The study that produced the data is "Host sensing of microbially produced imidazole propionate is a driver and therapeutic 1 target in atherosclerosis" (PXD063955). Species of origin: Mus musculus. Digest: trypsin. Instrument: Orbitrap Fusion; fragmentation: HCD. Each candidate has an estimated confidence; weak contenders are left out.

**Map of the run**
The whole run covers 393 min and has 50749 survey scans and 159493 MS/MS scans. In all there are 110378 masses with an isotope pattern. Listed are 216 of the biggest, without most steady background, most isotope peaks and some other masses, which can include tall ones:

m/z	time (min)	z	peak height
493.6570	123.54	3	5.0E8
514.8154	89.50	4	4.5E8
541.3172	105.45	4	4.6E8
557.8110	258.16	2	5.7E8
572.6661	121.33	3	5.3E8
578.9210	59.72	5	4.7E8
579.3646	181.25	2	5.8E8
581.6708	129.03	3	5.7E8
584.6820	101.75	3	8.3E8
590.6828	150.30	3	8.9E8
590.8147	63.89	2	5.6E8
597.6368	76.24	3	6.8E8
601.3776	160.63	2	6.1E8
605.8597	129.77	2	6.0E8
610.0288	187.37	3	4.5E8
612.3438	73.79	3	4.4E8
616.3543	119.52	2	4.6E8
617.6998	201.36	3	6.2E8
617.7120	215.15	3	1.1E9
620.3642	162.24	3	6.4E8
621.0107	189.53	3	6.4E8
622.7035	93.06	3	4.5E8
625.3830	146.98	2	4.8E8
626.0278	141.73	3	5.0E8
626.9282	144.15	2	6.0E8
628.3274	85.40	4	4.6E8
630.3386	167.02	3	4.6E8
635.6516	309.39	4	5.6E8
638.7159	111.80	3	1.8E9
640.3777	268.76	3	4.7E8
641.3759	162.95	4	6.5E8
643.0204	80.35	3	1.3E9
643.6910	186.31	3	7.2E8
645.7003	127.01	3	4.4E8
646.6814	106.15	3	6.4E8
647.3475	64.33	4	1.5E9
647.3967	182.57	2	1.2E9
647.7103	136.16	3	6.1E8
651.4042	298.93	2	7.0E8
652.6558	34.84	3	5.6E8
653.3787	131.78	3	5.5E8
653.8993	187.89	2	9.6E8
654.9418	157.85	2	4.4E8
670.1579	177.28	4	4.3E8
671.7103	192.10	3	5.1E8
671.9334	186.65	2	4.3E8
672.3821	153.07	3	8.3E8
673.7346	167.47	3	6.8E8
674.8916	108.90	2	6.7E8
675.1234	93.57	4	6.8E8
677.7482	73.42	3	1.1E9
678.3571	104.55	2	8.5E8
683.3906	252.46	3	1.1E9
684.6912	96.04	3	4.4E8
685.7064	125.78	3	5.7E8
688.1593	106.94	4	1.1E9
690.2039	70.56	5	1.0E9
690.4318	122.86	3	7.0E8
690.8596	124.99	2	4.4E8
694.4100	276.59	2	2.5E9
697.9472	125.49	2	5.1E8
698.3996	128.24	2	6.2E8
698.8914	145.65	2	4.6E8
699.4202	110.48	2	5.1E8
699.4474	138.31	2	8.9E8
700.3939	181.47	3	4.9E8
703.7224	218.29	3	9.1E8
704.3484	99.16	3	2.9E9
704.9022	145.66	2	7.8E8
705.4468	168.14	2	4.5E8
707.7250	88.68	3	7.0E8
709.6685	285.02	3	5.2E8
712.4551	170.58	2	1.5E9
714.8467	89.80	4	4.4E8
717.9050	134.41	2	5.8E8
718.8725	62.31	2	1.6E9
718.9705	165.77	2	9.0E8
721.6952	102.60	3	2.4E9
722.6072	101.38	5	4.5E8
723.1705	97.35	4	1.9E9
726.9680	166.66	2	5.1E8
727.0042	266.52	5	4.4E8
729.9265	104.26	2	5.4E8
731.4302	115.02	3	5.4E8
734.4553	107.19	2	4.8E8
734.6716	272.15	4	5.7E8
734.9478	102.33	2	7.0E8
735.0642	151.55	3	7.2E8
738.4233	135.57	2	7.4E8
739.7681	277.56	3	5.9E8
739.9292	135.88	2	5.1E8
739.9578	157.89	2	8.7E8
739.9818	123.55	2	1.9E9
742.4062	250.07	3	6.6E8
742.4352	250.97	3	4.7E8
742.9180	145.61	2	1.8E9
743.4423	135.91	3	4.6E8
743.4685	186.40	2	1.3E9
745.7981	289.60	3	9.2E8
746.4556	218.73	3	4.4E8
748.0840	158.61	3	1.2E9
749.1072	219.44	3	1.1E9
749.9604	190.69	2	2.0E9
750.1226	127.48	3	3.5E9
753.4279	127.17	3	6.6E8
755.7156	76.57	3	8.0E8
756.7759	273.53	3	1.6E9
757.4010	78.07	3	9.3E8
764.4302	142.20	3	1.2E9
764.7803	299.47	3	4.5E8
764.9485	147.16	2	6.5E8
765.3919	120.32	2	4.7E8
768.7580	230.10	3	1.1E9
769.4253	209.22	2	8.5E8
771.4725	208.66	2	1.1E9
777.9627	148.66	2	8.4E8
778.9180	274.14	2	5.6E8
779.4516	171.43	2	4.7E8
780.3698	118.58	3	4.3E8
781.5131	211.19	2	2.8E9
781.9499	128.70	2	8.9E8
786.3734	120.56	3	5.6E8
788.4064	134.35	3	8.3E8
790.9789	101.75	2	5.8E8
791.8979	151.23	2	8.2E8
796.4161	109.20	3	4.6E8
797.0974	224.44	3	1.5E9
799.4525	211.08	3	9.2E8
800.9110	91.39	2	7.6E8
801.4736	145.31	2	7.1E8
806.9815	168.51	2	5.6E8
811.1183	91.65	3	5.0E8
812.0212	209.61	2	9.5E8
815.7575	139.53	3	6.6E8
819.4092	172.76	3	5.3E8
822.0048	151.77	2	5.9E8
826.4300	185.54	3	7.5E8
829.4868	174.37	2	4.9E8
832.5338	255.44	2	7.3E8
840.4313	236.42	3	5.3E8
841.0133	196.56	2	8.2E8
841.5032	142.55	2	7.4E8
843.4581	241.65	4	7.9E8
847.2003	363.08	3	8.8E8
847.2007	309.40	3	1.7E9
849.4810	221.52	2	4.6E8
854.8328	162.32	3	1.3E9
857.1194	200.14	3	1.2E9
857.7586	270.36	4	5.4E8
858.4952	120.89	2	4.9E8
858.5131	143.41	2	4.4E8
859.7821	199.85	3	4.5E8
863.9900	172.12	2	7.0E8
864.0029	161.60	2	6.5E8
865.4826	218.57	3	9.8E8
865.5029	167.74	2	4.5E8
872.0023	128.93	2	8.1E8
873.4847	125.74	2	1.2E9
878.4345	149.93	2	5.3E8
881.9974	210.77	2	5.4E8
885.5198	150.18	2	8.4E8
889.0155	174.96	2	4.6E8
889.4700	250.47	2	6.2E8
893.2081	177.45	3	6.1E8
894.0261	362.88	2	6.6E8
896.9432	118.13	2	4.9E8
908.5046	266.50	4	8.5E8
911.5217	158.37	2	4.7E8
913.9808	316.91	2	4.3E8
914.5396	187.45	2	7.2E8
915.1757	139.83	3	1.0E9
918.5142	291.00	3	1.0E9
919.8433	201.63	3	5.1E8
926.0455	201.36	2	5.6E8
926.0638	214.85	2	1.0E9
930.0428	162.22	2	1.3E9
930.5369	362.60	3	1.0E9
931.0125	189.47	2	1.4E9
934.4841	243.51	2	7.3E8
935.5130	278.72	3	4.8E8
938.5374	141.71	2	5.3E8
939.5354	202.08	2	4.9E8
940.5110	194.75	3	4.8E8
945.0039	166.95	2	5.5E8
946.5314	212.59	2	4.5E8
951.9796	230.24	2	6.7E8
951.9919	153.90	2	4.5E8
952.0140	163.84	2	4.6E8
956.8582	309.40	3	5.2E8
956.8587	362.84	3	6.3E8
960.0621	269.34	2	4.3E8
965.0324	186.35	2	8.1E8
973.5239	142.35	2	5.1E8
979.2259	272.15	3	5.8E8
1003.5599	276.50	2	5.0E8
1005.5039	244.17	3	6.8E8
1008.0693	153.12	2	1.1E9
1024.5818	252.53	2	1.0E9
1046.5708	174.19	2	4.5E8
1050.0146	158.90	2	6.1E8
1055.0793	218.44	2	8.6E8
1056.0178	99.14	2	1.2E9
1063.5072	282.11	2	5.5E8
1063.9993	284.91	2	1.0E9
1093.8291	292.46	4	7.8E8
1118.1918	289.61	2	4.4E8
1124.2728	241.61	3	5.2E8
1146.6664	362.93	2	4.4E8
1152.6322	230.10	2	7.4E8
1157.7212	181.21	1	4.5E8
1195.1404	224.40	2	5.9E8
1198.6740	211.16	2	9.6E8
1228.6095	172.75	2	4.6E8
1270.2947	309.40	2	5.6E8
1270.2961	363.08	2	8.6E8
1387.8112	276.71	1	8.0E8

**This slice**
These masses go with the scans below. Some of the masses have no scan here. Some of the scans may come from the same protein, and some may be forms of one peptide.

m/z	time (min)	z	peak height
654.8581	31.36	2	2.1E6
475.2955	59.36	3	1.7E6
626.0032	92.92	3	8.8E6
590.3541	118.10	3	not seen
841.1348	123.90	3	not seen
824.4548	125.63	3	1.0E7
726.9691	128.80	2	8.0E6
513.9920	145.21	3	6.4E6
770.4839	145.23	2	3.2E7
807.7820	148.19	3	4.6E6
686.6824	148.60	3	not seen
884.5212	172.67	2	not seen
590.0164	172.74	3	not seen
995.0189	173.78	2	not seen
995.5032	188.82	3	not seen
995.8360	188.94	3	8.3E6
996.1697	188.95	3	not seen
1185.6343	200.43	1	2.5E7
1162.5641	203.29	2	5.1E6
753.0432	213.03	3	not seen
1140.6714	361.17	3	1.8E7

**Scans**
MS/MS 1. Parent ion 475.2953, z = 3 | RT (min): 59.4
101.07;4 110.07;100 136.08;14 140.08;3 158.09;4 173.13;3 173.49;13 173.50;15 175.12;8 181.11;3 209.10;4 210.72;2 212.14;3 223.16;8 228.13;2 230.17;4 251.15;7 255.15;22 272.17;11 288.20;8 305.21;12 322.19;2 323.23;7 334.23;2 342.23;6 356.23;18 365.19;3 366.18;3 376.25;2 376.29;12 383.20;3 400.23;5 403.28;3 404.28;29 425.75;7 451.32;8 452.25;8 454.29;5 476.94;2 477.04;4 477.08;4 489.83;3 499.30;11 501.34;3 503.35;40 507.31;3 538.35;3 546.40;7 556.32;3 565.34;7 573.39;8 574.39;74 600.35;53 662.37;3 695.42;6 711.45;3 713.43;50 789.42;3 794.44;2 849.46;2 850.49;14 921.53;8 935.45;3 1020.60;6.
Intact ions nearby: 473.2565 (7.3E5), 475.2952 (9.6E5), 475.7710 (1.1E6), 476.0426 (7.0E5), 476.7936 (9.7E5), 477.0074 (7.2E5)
Possible peptides:
1. [+304.2071]-VVAHLTVQPR: 99%
From: Peroxidasin homolog (Pxdn, Q3UQ28)
Interpreted peaks: {"y1 +R": 175.12, "y2 +P": 272.17, "y3 +Q": 400.23, "y4 +V": 499.30, "y5 +T": 600.35, "y6 +L": 713.43, "y7 +H": 850.49, "y7++": 425.75, "y8 +A": 921.53, "y9 +V": 1020.60, "b1 +[+304.2071]-V": 404.28, "b2 +V": 503.35, "b3 +A": 574.39, "b4 +H": 711.45, "b4++": 356.23, "y1-NH3": 158.09, "y2-NH3": 255.15, "y3-NH3": 383.20, "y6-H2O": 695.42, "b6-H2O++": 454.29, "a1": 376.29, "a3": 546.40, "AH-CO internal": 181.11, "AH internal": 209.10, "HL-CO internal": 223.16, "VQ internal": 228.13, "HL internal": 251.15, "AHL internal": 322.19, "imm(Q)": 101.07, "imm(H)": 110.07, "whole tag": 305.21}

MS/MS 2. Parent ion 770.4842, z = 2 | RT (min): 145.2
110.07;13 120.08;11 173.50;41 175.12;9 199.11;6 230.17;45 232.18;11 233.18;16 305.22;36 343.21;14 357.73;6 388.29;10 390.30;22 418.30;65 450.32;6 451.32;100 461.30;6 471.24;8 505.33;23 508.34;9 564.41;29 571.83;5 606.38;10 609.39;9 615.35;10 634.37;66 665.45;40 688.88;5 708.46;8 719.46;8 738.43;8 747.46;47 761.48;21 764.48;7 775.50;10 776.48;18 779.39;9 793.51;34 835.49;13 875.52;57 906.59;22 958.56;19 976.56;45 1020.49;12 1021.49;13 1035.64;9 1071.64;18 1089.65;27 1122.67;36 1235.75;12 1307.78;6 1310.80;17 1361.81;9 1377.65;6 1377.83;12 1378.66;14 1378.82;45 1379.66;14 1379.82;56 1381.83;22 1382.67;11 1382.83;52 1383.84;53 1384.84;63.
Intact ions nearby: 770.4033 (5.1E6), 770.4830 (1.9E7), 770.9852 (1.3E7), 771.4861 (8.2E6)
Possible peptides:
1. [+304.2071]-ISASLAELK[+304.2071]: 90%
From: Alpha-1,6-mannosylglycoprotein 6-beta-N-acetylglucosaminyltransferase A (Mgat5, Q8R4G6)
Interpreted peaks: {"y1 +K[+304.2071]": 451.32, "y2 +L": 564.41, "y4 +AE": 764.48, "y7 +ASL": 1035.64, "y8 +S": 1122.67, "b1 +[+304.2071]-I": 418.30, "b2 +S": 505.33, "b5 +ASL": 776.48, "b7 +AE": 976.56, "b8 +L": 1089.65, "y4-NH3": 747.46, "b7-H2O": 958.56, "b8-H2O": 1071.64, "a1": 390.30, "p-H2O++": 761.48, "whole tag": 305.22}

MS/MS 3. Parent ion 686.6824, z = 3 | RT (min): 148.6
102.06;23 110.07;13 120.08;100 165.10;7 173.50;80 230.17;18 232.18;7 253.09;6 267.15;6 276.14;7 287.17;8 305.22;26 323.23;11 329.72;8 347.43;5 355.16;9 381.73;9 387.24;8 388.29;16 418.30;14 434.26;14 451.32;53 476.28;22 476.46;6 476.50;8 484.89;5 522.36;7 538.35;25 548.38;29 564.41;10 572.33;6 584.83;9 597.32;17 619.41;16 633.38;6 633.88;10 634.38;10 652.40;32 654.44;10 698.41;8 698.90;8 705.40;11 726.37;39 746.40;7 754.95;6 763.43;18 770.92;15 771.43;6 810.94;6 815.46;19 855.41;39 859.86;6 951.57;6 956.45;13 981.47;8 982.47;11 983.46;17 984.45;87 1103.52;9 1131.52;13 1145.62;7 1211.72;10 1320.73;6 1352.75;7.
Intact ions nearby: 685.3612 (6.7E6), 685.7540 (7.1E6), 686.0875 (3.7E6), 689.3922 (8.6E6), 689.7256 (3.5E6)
Possible peptides:
1. [+304.2071]-EYEEEFFQNSK[+304.2071]: 99%
From: Dynamin-like GTPase OPA1, mitochondrial (Opa1, P58281)
Interpreted peaks: {"y1 +K[+304.2071]": 451.32, "y2 +S": 538.35, "y3 +N": 652.40, "b1 +[+304.2071]-E": 434.26, "b2 +Y": 597.32, "b3 +E": 726.37, "b4 +E": 855.41, "b5 +E": 984.45, "b6 +F": 1131.52, "y3-H2O": 634.38, "y4-NH3": 763.43, "y4-H2O++": 381.73, "a5": 956.45, "a6": 1103.52, "FQ internal": 276.14, "imm(E)": 102.06, "imm(F)": 120.08, "whole tag": 305.22}

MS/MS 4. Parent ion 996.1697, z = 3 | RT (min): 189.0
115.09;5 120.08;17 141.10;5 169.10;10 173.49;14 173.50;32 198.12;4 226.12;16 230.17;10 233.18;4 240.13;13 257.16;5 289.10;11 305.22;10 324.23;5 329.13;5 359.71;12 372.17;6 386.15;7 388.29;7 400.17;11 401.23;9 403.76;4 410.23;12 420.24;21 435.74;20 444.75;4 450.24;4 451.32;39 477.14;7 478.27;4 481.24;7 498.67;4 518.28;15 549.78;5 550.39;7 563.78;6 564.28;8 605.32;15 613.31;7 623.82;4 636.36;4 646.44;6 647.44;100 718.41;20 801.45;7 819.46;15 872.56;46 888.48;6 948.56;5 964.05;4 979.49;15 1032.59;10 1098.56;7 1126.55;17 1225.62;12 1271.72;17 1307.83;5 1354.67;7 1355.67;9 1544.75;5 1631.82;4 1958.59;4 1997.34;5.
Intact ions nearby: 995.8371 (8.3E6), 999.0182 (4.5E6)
Possible peptides:
1. [+304.2071]-N[+0.9840]GQITC[+57.0215]FVEAC[+57.0215]QPAAC[+57.0215]PQPVK[+304.2071] as its M+2 isotope: 85%
2. something else: 15%
From: Peroxidasin homolog (Pxdn, Q3UQ28)
Interpreted peaks: {"y1 +K[+304.2071]": 451.32, "y2 +V": 550.39, "y3 +P": 647.44, "y3++": 324.23, "y5 +PQ": 872.56, "y6 +C[+57.0215]": 1032.59, "y9 +PAA": 1271.72, "y9++": 636.36, "b1 +[+304.2071]-N[+0.9840]": 420.24, "b3 +GQ": 605.32, "b4 +I": 718.41, "b5 +T": 819.46, "b6 +C[+57.0215]": 979.49, "b7 +F": 1126.55, "b8 +V": 1225.62, "b9 +E": 1354.67, "b5-H2O": 801.45, "a7": 1098.56, "PA-CO internal": 141.10, "PA internal": 169.10, "QP-CO internal": 198.12, "QP internal": 226.12, "PAA internal": 240.13, "C[+57.0215]Q internal": 289.10, "AC[+57.0215]P internal": 329.13, "C[+57.0215]QP internal": 386.15, "PAAC[+57.0215] internal": 400.17, "imm(F)": 120.08, "whole tag": 305.22, "b9 iso1": 1355.67}

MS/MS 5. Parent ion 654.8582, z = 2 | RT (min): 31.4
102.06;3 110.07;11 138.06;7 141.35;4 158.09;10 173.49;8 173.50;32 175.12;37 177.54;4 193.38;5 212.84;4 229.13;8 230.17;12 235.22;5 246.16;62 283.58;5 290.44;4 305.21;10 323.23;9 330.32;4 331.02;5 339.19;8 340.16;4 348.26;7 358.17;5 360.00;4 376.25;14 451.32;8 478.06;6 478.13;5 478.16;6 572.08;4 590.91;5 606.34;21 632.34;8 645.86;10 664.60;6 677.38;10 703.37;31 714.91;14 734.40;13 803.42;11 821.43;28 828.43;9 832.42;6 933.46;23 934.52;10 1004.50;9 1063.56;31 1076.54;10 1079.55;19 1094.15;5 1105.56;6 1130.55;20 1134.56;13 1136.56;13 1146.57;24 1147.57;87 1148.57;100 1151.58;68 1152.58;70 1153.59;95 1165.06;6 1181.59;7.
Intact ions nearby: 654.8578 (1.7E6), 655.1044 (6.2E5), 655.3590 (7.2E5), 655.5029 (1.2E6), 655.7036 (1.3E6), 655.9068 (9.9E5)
Possible peptides:
1. [+304.2071]-ATEAGSLEAR: 99%
From: Rho guanine nucleotide exchange factor 2 (Arhgef2, Q60875)
Interpreted peaks: {"y1 +R": 175.12, "y2 +A": 246.16, "y6": 632.34, "y7 +A": 703.37, "y8 +E": 832.42, "y9 +T": 933.46, "b1 +[+304.2071]-A": 376.25, "b3 +TE": 606.34, "b4 +A": 677.38, "b5 +G": 734.40, "b6 +S": 821.43, "b7 +L": 934.52, "b8 +E": 1063.56, "y1-NH3": 158.09, "y2-NH3": 229.13, "y3-NH3": 358.17, "b6-H2O": 803.42, "a1": 348.26, "p-H2O++": 645.86, "imm(E)": 102.06, "whole tag": 305.21}

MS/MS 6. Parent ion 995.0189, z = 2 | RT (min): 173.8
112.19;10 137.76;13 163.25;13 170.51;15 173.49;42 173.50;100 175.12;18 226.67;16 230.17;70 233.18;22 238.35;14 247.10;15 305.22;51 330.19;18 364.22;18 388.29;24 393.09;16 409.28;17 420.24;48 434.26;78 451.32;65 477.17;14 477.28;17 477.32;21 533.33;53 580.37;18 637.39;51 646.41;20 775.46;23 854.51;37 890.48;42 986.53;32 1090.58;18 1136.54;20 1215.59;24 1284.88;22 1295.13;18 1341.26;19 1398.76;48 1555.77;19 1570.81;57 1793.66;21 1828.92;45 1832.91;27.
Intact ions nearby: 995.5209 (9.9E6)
Possible peptides:
1. [+304.2071]-EVLEDFAEDGEK[+304.2071]: 99%
From: Dynamin-like GTPase OPA1, mitochondrial (Opa1, P58281)
Interpreted peaks: {"y1 +K[+304.2071]": 451.32, "y2 +E": 580.37, "y3 +G": 637.39, "y11": 1555.77, "b1 +[+304.2071]-E": 434.26, "b2 +V": 533.33, "b3 +L": 646.41, "b4 +E": 775.46, "b5 +D": 890.48, "b7-H2O": 1090.58, "whole tag": 305.22}

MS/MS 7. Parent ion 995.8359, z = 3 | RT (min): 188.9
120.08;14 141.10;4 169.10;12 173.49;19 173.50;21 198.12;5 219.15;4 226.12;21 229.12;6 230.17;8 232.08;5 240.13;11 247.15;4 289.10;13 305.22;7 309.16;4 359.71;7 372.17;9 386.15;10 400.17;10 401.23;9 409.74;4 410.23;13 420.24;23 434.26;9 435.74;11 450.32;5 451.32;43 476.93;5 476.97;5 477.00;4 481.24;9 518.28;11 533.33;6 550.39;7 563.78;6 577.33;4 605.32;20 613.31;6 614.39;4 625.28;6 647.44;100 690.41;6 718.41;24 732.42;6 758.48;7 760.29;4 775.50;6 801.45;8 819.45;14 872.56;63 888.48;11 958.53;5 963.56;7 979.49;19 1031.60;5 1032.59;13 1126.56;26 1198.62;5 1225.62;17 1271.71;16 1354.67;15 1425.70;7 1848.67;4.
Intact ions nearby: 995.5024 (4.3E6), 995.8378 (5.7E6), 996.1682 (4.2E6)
Possible peptides:
1. [+304.2071]-N[+0.9840]GQITC[+57.0215]FVEAC[+57.0215]QPAAC[+57.0215]PQPVK[+304.2071] as its M+1 isotope: 90%
From: Peroxidasin homolog (Pxdn, Q3UQ28)
Interpreted peaks: {"y1 +K[+304.2071]": 451.32, "y2 +V": 550.39, "y3 +P": 647.44, "y4 +Q": 775.50, "y5 +P": 872.56, "y6 +C[+57.0215]": 1032.59, "y9 +PAA": 1271.71, "b1 +[+304.2071]-N[+0.9840]": 420.24, "b3 +GQ": 605.32, "b4 +I": 718.41, "b5 +T": 819.45, "b6 +C[+57.0215]": 979.49, "b7 +F": 1126.56, "b8 +V": 1225.62, "b9 +E": 1354.67, "b10 +A": 1425.70, "y4-NH3": 758.48, "b5-H2O": 801.45, "a3": 577.33, "a4": 690.41, "PA-CO internal": 141.10, "PA internal": 169.10, "QP-CO internal": 198.12, "FV-CO internal": 219.15, "QP internal": 226.12, "VE internal": 229.12, "AC[+57.0215] internal": 232.08, "PAA internal": 240.13, "FV internal": 247.15, "C[+57.0215]Q internal": 289.10, "C[+57.0215]QP internal": 386.15, "PAAC[+57.0215] internal": 400.17, "PAAC[+57.0215]PQ internal": 625.28, "imm(F)": 120.08, "whole tag": 305.22}

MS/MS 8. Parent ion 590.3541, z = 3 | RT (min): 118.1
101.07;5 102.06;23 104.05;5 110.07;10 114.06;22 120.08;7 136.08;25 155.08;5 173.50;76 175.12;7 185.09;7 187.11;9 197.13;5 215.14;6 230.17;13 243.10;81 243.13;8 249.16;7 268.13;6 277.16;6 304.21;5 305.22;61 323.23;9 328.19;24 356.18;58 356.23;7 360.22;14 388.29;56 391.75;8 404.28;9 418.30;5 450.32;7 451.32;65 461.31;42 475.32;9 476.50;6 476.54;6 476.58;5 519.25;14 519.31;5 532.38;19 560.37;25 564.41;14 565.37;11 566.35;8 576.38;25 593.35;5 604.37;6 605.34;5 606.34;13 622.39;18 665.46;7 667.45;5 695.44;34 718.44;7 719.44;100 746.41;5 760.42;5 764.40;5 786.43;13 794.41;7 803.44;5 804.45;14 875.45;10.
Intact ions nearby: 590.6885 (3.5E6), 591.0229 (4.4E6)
Possible peptides:
1. [+42.0106]-AELYVK[+304.2071]PGNK[+304.2071]: 99%
From: Steroid receptor RNA activator 1 (Sra1, Q80VJ2)
Interpreted peaks: {"y1 +K[+304.2071]": 451.32, "y2 +N": 565.37, "y3 +G": 622.39, "y4 +P": 719.44, "y4++": 360.22, "y5++ +K[+304.2071]": 576.38, "b1 +[+42.0106]-A": 114.06, "b2 +E": 243.10, "b3 +L": 356.18, "b4 +Y": 519.25, "a3": 328.19, "PG internal": 155.08, "EL-CO internal": 215.14, "EL internal": 243.13, "LY-CO internal": 249.16, "LY internal": 277.16, "VK[+304.2071] internal": 532.38, "YVK[+304.2071] internal": 695.44, "imm(E)": 102.06, "imm(Y)": 136.08, "whole tag": 305.22}

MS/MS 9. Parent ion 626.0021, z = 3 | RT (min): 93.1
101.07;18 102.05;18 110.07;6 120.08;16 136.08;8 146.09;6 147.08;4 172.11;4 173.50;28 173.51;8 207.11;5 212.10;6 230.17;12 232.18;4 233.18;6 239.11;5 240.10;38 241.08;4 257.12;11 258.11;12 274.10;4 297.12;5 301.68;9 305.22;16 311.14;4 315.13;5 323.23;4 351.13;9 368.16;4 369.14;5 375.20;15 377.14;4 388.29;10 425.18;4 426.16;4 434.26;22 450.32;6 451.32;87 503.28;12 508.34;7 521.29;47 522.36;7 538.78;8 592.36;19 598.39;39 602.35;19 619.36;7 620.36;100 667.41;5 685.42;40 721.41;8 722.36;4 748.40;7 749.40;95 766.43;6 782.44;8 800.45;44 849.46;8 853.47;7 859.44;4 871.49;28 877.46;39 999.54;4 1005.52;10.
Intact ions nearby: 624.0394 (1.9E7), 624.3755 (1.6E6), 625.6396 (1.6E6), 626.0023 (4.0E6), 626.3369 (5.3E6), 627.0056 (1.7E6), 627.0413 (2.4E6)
Possible peptides:
1. [+304.2071]-ESVEQQADSFK[+304.2071]: 99%
From: Dynamin-like GTPase OPA1, mitochondrial (Opa1, P58281)
Interpreted peaks: {"y1 +K[+304.2071]": 451.32, "y2 +F": 598.39, "y3 +S": 685.42, "y4 +D": 800.45, "y5 +A": 871.49, "y6 +Q": 999.54, "b1 +[+304.2071]-E": 434.26, "b2 +S": 521.29, "b3 +V": 620.36, "b4 +E": 749.40, "b5 +Q": 877.46, "b6 +Q": 1005.52, "y3-H2O": 667.41, "y4-H2O": 782.44, "y5-H2O": 853.47, "b2-H2O": 503.28, "b3-H2O": 602.35, "b5-H2O": 859.44, "a3": 592.36, "a4": 721.41, "a5": 849.46, "EQ-H2O internal": 240.10, "QQ internal": 257.12, "EQ internal": 258.11, "ADS internal": 274.10, "QAD internal": 315.13, "imm(Q)": 101.07, "imm(E)": 102.05, "imm(F)": 120.08, "whole tag": 305.22}

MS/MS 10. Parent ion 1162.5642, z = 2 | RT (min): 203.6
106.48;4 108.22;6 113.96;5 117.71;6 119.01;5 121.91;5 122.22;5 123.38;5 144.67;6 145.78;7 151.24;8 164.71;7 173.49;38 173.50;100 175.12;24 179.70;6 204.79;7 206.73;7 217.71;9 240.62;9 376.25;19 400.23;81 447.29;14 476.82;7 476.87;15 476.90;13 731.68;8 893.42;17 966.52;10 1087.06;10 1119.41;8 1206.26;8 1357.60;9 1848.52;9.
Possible peptides: no peptide assigned

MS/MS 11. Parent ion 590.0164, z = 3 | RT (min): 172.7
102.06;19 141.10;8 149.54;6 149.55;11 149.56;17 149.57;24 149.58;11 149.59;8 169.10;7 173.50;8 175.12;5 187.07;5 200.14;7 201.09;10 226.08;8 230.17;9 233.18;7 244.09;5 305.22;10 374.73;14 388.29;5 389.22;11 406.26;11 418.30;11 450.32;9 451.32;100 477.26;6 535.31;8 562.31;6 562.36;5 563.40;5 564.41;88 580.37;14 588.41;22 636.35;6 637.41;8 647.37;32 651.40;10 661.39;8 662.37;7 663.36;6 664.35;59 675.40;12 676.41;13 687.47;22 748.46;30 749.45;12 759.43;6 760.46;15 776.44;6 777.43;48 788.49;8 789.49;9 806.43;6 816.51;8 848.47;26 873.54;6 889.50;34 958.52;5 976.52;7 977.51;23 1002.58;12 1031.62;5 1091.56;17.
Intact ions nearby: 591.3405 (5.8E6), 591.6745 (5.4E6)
Possible peptides:
1. [+304.2071]-TEELAENILK[+304.2071]: 99%
From: HAUS augmin-like complex subunit 2 (Haus2, Q9CQS9)
Interpreted peaks: {"y1 +K[+304.2071]": 451.32, "y2 +L": 564.41, "b1 +[+304.2071]-T": 406.26, "b2 +E": 535.31, "b3 +E": 664.35, "b4 +L": 777.43, "b5 +A": 848.47, "b6 +E": 977.51, "b7 +N": 1091.56, "b4-H2O": 759.43, "a3": 636.35, "AE internal": 201.09, "EN-H2O internal": 226.08, "EN internal": 244.09, "imm(E)": 102.06, "whole tag": 305.22}

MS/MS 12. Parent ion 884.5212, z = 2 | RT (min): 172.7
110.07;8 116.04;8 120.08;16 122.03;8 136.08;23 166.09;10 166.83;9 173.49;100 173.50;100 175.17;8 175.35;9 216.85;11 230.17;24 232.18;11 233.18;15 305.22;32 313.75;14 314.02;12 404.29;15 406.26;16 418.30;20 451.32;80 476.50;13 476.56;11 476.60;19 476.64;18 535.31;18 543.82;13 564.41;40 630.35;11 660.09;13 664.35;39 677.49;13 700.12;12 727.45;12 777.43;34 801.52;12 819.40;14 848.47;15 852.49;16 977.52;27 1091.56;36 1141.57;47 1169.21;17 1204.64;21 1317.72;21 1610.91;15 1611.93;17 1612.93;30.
The same neutral mass as scan 11, at another charge and at about the same time. Shared peaks include scan 11's b2, b3, b4, b5, b6, b7, y1 and y2.
Possible peptides:
1. [+304.2071]-TEELAENILK[+304.2071]: 99%
From: HAUS augmin-like complex subunit 2 (Haus2, Q9CQS9)
Interpreted peaks: {"y1 +K[+304.2071]": 451.32, "y2 +L": 564.41, "y3 +I": 677.49, "b1 +[+304.2071]-T": 406.26, "b2 +E": 535.31, "b3 +E": 664.35, "b4 +L": 777.43, "b5 +A": 848.47, "b6 +E": 977.52, "b7 +N": 1091.56, "b8 +I": 1204.64, "b9 +L": 1317.72, "whole tag": 305.22}

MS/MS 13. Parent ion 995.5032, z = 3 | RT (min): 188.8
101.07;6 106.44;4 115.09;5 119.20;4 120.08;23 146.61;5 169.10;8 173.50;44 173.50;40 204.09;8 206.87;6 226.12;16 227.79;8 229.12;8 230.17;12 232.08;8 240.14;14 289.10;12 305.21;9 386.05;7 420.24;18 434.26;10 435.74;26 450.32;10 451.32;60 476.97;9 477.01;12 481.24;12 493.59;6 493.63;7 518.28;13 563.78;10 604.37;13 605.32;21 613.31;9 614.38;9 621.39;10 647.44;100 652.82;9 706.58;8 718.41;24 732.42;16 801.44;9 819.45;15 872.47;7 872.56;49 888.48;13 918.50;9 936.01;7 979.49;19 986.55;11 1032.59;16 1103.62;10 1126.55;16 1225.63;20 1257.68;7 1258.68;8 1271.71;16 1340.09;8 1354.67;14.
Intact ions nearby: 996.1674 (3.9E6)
Possible peptides:
1. [+304.2071]-N[+0.9840]GQITC[+57.0215]FVEAC[+57.0215]QPAAC[+57.0215]PQPVK[+304.2071]: 98%
From: Peroxidasin homolog (Pxdn, Q3UQ28)
Interpreted peaks: {"y1 +K[+304.2071]": 451.32, "y3 +PV": 647.44, "y5 +PQ": 872.56, "y6 +C[+57.0215]": 1032.59, "y7 +A": 1103.62, "y9 +PA": 1271.71, "b1 +[+304.2071]-N[+0.9840]": 420.24, "b3 +GQ": 605.32, "b4 +I": 718.41, "b5 +T": 819.45, "b6 +C[+57.0215]": 979.49, "b7 +F": 1126.55, "b8 +V": 1225.63, "b9 +E": 1354.67, "b5-H2O": 801.44, "PA internal": 169.10, "QP internal": 226.12, "VE internal": 229.12, "AC[+57.0215] internal": 232.08, "PAA internal": 240.14, "C[+57.0215]Q internal": 289.10, "imm(Q)": 101.07, "imm(F)": 120.08, "whole tag": 305.21}

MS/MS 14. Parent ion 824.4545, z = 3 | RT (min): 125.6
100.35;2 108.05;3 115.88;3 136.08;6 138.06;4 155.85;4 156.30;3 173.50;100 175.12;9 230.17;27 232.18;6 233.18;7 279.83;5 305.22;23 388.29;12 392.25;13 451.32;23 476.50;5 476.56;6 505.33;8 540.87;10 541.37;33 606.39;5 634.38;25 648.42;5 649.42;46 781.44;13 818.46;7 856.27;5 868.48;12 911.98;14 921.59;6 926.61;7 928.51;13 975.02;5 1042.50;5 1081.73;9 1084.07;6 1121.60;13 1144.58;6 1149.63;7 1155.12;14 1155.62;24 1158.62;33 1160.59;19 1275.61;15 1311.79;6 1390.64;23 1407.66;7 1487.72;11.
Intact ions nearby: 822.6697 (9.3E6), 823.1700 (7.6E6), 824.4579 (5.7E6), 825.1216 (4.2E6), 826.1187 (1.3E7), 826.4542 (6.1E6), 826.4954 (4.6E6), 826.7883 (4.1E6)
Possible peptides:
1. [+304.2071]-SLEFSYEDDK[+304.2071]PTK[+304.2071]: 99%
From: Peroxidasin homolog (Pxdn, Q3UQ28)
Interpreted peaks: {"y1 +K[+304.2071]": 451.32, "y3 +PT": 649.42, "y4 +K[+304.2071]": 1081.73, "y4++": 541.37, "y6 +DD": 1311.79, "b1 +[+304.2071]-S": 392.25, "b2 +L": 505.33, "b3 +E": 634.38, "b4 +F": 781.44, "b5 +S": 868.48, "b7 +YE": 1160.59, "b8 +D": 1275.61, "b9 +D": 1390.64, "b10++ +K[+304.2071]": 911.98, "y11-H2O++": 975.02, "a3": 606.39, "imm(Y)": 136.08, "whole tag": 305.22}

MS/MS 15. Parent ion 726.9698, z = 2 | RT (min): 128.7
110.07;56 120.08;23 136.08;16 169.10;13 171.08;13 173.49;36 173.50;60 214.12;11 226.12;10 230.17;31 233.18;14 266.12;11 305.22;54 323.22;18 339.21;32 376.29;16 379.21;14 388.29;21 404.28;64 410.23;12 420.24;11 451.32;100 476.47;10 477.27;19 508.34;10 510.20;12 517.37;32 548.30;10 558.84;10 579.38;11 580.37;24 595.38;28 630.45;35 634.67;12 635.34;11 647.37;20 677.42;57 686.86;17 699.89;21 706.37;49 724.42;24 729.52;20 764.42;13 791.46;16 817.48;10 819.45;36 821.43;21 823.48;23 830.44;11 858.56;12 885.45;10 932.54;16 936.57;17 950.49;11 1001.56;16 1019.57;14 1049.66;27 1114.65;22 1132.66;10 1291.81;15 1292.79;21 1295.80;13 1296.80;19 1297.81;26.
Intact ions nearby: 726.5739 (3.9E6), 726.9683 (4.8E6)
Possible peptides:
1. [+304.2071]-VILVEGSK[+304.2071]: 98%
From: Protoporphyrinogen oxidase (Ppox, P51175)
Interpreted peaks: {"y1 +K[+304.2071]": 451.32, "y3 +GS": 595.38, "y4 +E": 724.42, "y5 +V": 823.48, "y6 +L": 936.57, "y7 +I": 1049.66, "b1 +[+304.2071]-V": 404.28, "b2 +I": 517.37, "b3 +L": 630.45, "b4 +V": 729.52, "b5 +E": 858.56, "a1": 376.29, "whole tag": 305.22}

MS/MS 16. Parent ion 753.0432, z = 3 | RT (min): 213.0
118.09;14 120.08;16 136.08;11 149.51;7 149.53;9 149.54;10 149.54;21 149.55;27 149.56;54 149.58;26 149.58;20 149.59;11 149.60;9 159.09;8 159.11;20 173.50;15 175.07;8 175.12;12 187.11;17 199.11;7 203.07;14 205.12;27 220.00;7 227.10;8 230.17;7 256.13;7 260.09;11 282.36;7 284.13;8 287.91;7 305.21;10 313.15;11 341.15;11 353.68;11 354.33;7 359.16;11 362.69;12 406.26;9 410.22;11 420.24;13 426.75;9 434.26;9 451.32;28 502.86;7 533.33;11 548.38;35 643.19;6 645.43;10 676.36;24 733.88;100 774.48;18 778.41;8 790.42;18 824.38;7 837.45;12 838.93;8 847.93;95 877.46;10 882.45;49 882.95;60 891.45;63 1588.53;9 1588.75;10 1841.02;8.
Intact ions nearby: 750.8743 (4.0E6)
Possible peptides:
1. [+304.2071]-DLYRPLSSDDLDSVGDSV: 99%
From: Isoform 2 of Serine/threonine-protein kinase DCLK1 (Dclk1, Q9JLM8-2)
Interpreted peaks: {"y1 +V": 118.09, "y2 +S": 205.12, "b1 +[+304.2071]-D": 420.24, "b2 +L": 533.33, "b4++ +YR": 426.75, "b9++": 676.36, "b10++ +D": 733.88, "b11++ +L": 790.42, "b12++ +D": 847.93, "b13++ +S": 891.45, "y2-H2O": 187.11, "y4-H2O": 359.16, "b12-H2O++": 838.93, "b13-H2O++": 882.45, "SS internal": 175.07, "SD internal": 203.07, "GDS internal": 260.09, "imm(Y)": 136.08, "whole tag": 305.21, "b13-H2O++ iso1": 882.95}

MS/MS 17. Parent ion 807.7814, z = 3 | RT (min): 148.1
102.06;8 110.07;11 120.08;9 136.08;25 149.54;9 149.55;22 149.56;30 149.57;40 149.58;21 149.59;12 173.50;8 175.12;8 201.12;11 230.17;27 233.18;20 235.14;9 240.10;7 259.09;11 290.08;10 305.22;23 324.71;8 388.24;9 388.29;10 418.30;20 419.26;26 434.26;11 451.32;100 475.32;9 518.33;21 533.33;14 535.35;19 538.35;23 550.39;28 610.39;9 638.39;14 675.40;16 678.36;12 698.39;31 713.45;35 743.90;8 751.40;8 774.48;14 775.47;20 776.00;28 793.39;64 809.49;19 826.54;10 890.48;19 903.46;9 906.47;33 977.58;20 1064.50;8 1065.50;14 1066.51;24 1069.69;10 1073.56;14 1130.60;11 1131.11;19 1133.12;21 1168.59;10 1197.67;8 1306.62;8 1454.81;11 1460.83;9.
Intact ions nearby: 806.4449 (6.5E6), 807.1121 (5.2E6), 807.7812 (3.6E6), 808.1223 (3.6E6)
Against scan 6, the neutral mass is about 432.30 Da heavier. The peaks in common include scan 6's b1, b2, b5 and y1. Shifted by that mass: scan 6's y3 to 1069.69 (y4 here).
Possible peptides:
1. [+304.2071]-EVLEDFAEDGEK[+304.2071]K[+304.2071]: 99%
From: Dynamin-like GTPase OPA1, mitochondrial (Opa1, P58281)
Interpreted peaks: {"y1 +K[+304.2071]": 451.32, "y4 +GEK[+304.2071]": 1069.69, "y4++": 535.35, "b1 +[+304.2071]-E": 434.26, "b2 +V": 533.33, "b5 +LED": 890.48, "imm(E)": 102.06, "imm(F)": 120.08, "whole tag": 305.22}

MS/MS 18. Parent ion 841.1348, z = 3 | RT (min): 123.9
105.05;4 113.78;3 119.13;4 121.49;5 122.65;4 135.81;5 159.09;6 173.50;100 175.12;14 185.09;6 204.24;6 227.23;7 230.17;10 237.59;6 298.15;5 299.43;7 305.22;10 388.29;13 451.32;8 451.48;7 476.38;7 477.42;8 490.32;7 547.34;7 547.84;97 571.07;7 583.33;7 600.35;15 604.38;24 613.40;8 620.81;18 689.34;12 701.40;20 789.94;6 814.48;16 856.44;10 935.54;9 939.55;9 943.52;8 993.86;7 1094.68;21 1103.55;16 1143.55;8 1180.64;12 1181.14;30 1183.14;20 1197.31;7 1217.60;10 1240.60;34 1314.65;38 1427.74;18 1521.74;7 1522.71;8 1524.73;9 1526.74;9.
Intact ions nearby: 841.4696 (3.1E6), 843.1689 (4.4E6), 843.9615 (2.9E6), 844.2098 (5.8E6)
Possible peptides:
1. [+304.2071]-K[+304.2071]LEDIPNC[+57.0215]EITPVQTR: 99%
From: Protein MIS12 homolog (Mis12, Q9CY25)
Interpreted peaks: {"y1 +R": 175.12, "y5": 600.35, "y6 +T": 701.40, "y7 +I": 814.48, "y8 +E": 943.52, "y9 +C[+57.0215]": 1103.55, "y10 +N": 1217.60, "y11 +P": 1314.65, "y12 +I": 1427.74, "b3++ +[+304.2071]-K[+304.2071]LE": 490.32, "b4 +D": 1094.68, "b4++": 547.84, "b5++ +I": 604.38, "b8++ +PNC[+57.0215]": 789.94, "y5-NH3": 583.33, "y13-H2O": 1524.73, "whole tag": 305.22}

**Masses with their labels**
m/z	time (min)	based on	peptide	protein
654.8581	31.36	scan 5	[+304.2071]-ATEAGSLEAR	Arhgef2
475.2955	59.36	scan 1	[+304.2071]-VVAHLTVQPR	Pxdn
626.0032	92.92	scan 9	[+304.2071]-ESVEQQADSFK[+304.2071]	Opa1
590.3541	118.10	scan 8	[+42.0106]-AELYVK[+304.2071]PGNK[+304.2071]	Sra1
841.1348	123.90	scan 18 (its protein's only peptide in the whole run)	[+304.2071]-K[+304.2071]LEDIPNC[+57.0215]EITPVQTR	Mis12 (rests on one peptide)
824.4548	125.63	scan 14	[+304.2071]-SLEFSYEDDK[+304.2071]PTK[+304.2071]	Pxdn
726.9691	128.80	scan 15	[+304.2071]-VILVEGSK[+304.2071]	Ppox
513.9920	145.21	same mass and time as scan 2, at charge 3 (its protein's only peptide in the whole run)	[+304.2071]-ISASLAELK[+304.2071]	Mgat5 (rests on one peptide)
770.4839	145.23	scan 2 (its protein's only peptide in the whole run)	[+304.2071]-ISASLAELK[+304.2071]	Mgat5 (rests on one peptide)
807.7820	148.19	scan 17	[+304.2071]-EVLEDFAEDGEK[+304.2071]K[+304.2071]	Opa1
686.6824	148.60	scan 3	[+304.2071]-EYEEEFFQNSK[+304.2071]	Opa1
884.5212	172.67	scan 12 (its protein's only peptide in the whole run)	[+304.2071]-TEELAENILK[+304.2071]	Haus2 (rests on one peptide)
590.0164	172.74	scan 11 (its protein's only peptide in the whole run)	[+304.2071]-TEELAENILK[+304.2071]	Haus2 (rests on one peptide)
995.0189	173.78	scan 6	[+304.2071]-EVLEDFAEDGEK[+304.2071]	Opa1
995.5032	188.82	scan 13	[+304.2071]-N[+0.9840]GQITC[+57.0215]FVEAC[+57.0215]QPAAC[+57.0215]PQPVK[+304.2071]	Pxdn
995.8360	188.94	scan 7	[+304.2071]-N[+0.9840]GQITC[+57.0215]FVEAC[+57.0215]QPAAC[+57.0215]PQPVK[+304.2071] as its M+1 isotope	Pxdn
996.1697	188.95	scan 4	[+304.2071]-N[+0.9840]GQITC[+57.0215]FVEAC[+57.0215]QPAAC[+57.0215]PQPVK[+304.2071] as its M+2 isotope	Pxdn
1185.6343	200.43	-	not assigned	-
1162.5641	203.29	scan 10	not assigned	-
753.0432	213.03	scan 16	[+304.2071]-DLYRPLSSDDLDSVGDSV	Dclk1
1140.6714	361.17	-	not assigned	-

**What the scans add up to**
- Scans 1, 4, 7, 13 and 14: 3 peptides of Peroxidasin homolog (Pxdn, Q3UQ28). These scans cover residues 510-519, 1334-1346 and 1437-1457 of its 1475 residues.
- Scans 3, 6, 9 and 17: 4 peptides of Dynamin-like GTPase OPA1, mitochondrial (Opa1, P58281). These scans cover residues 517-527, 558-568 and 912-924 of its 960 residues.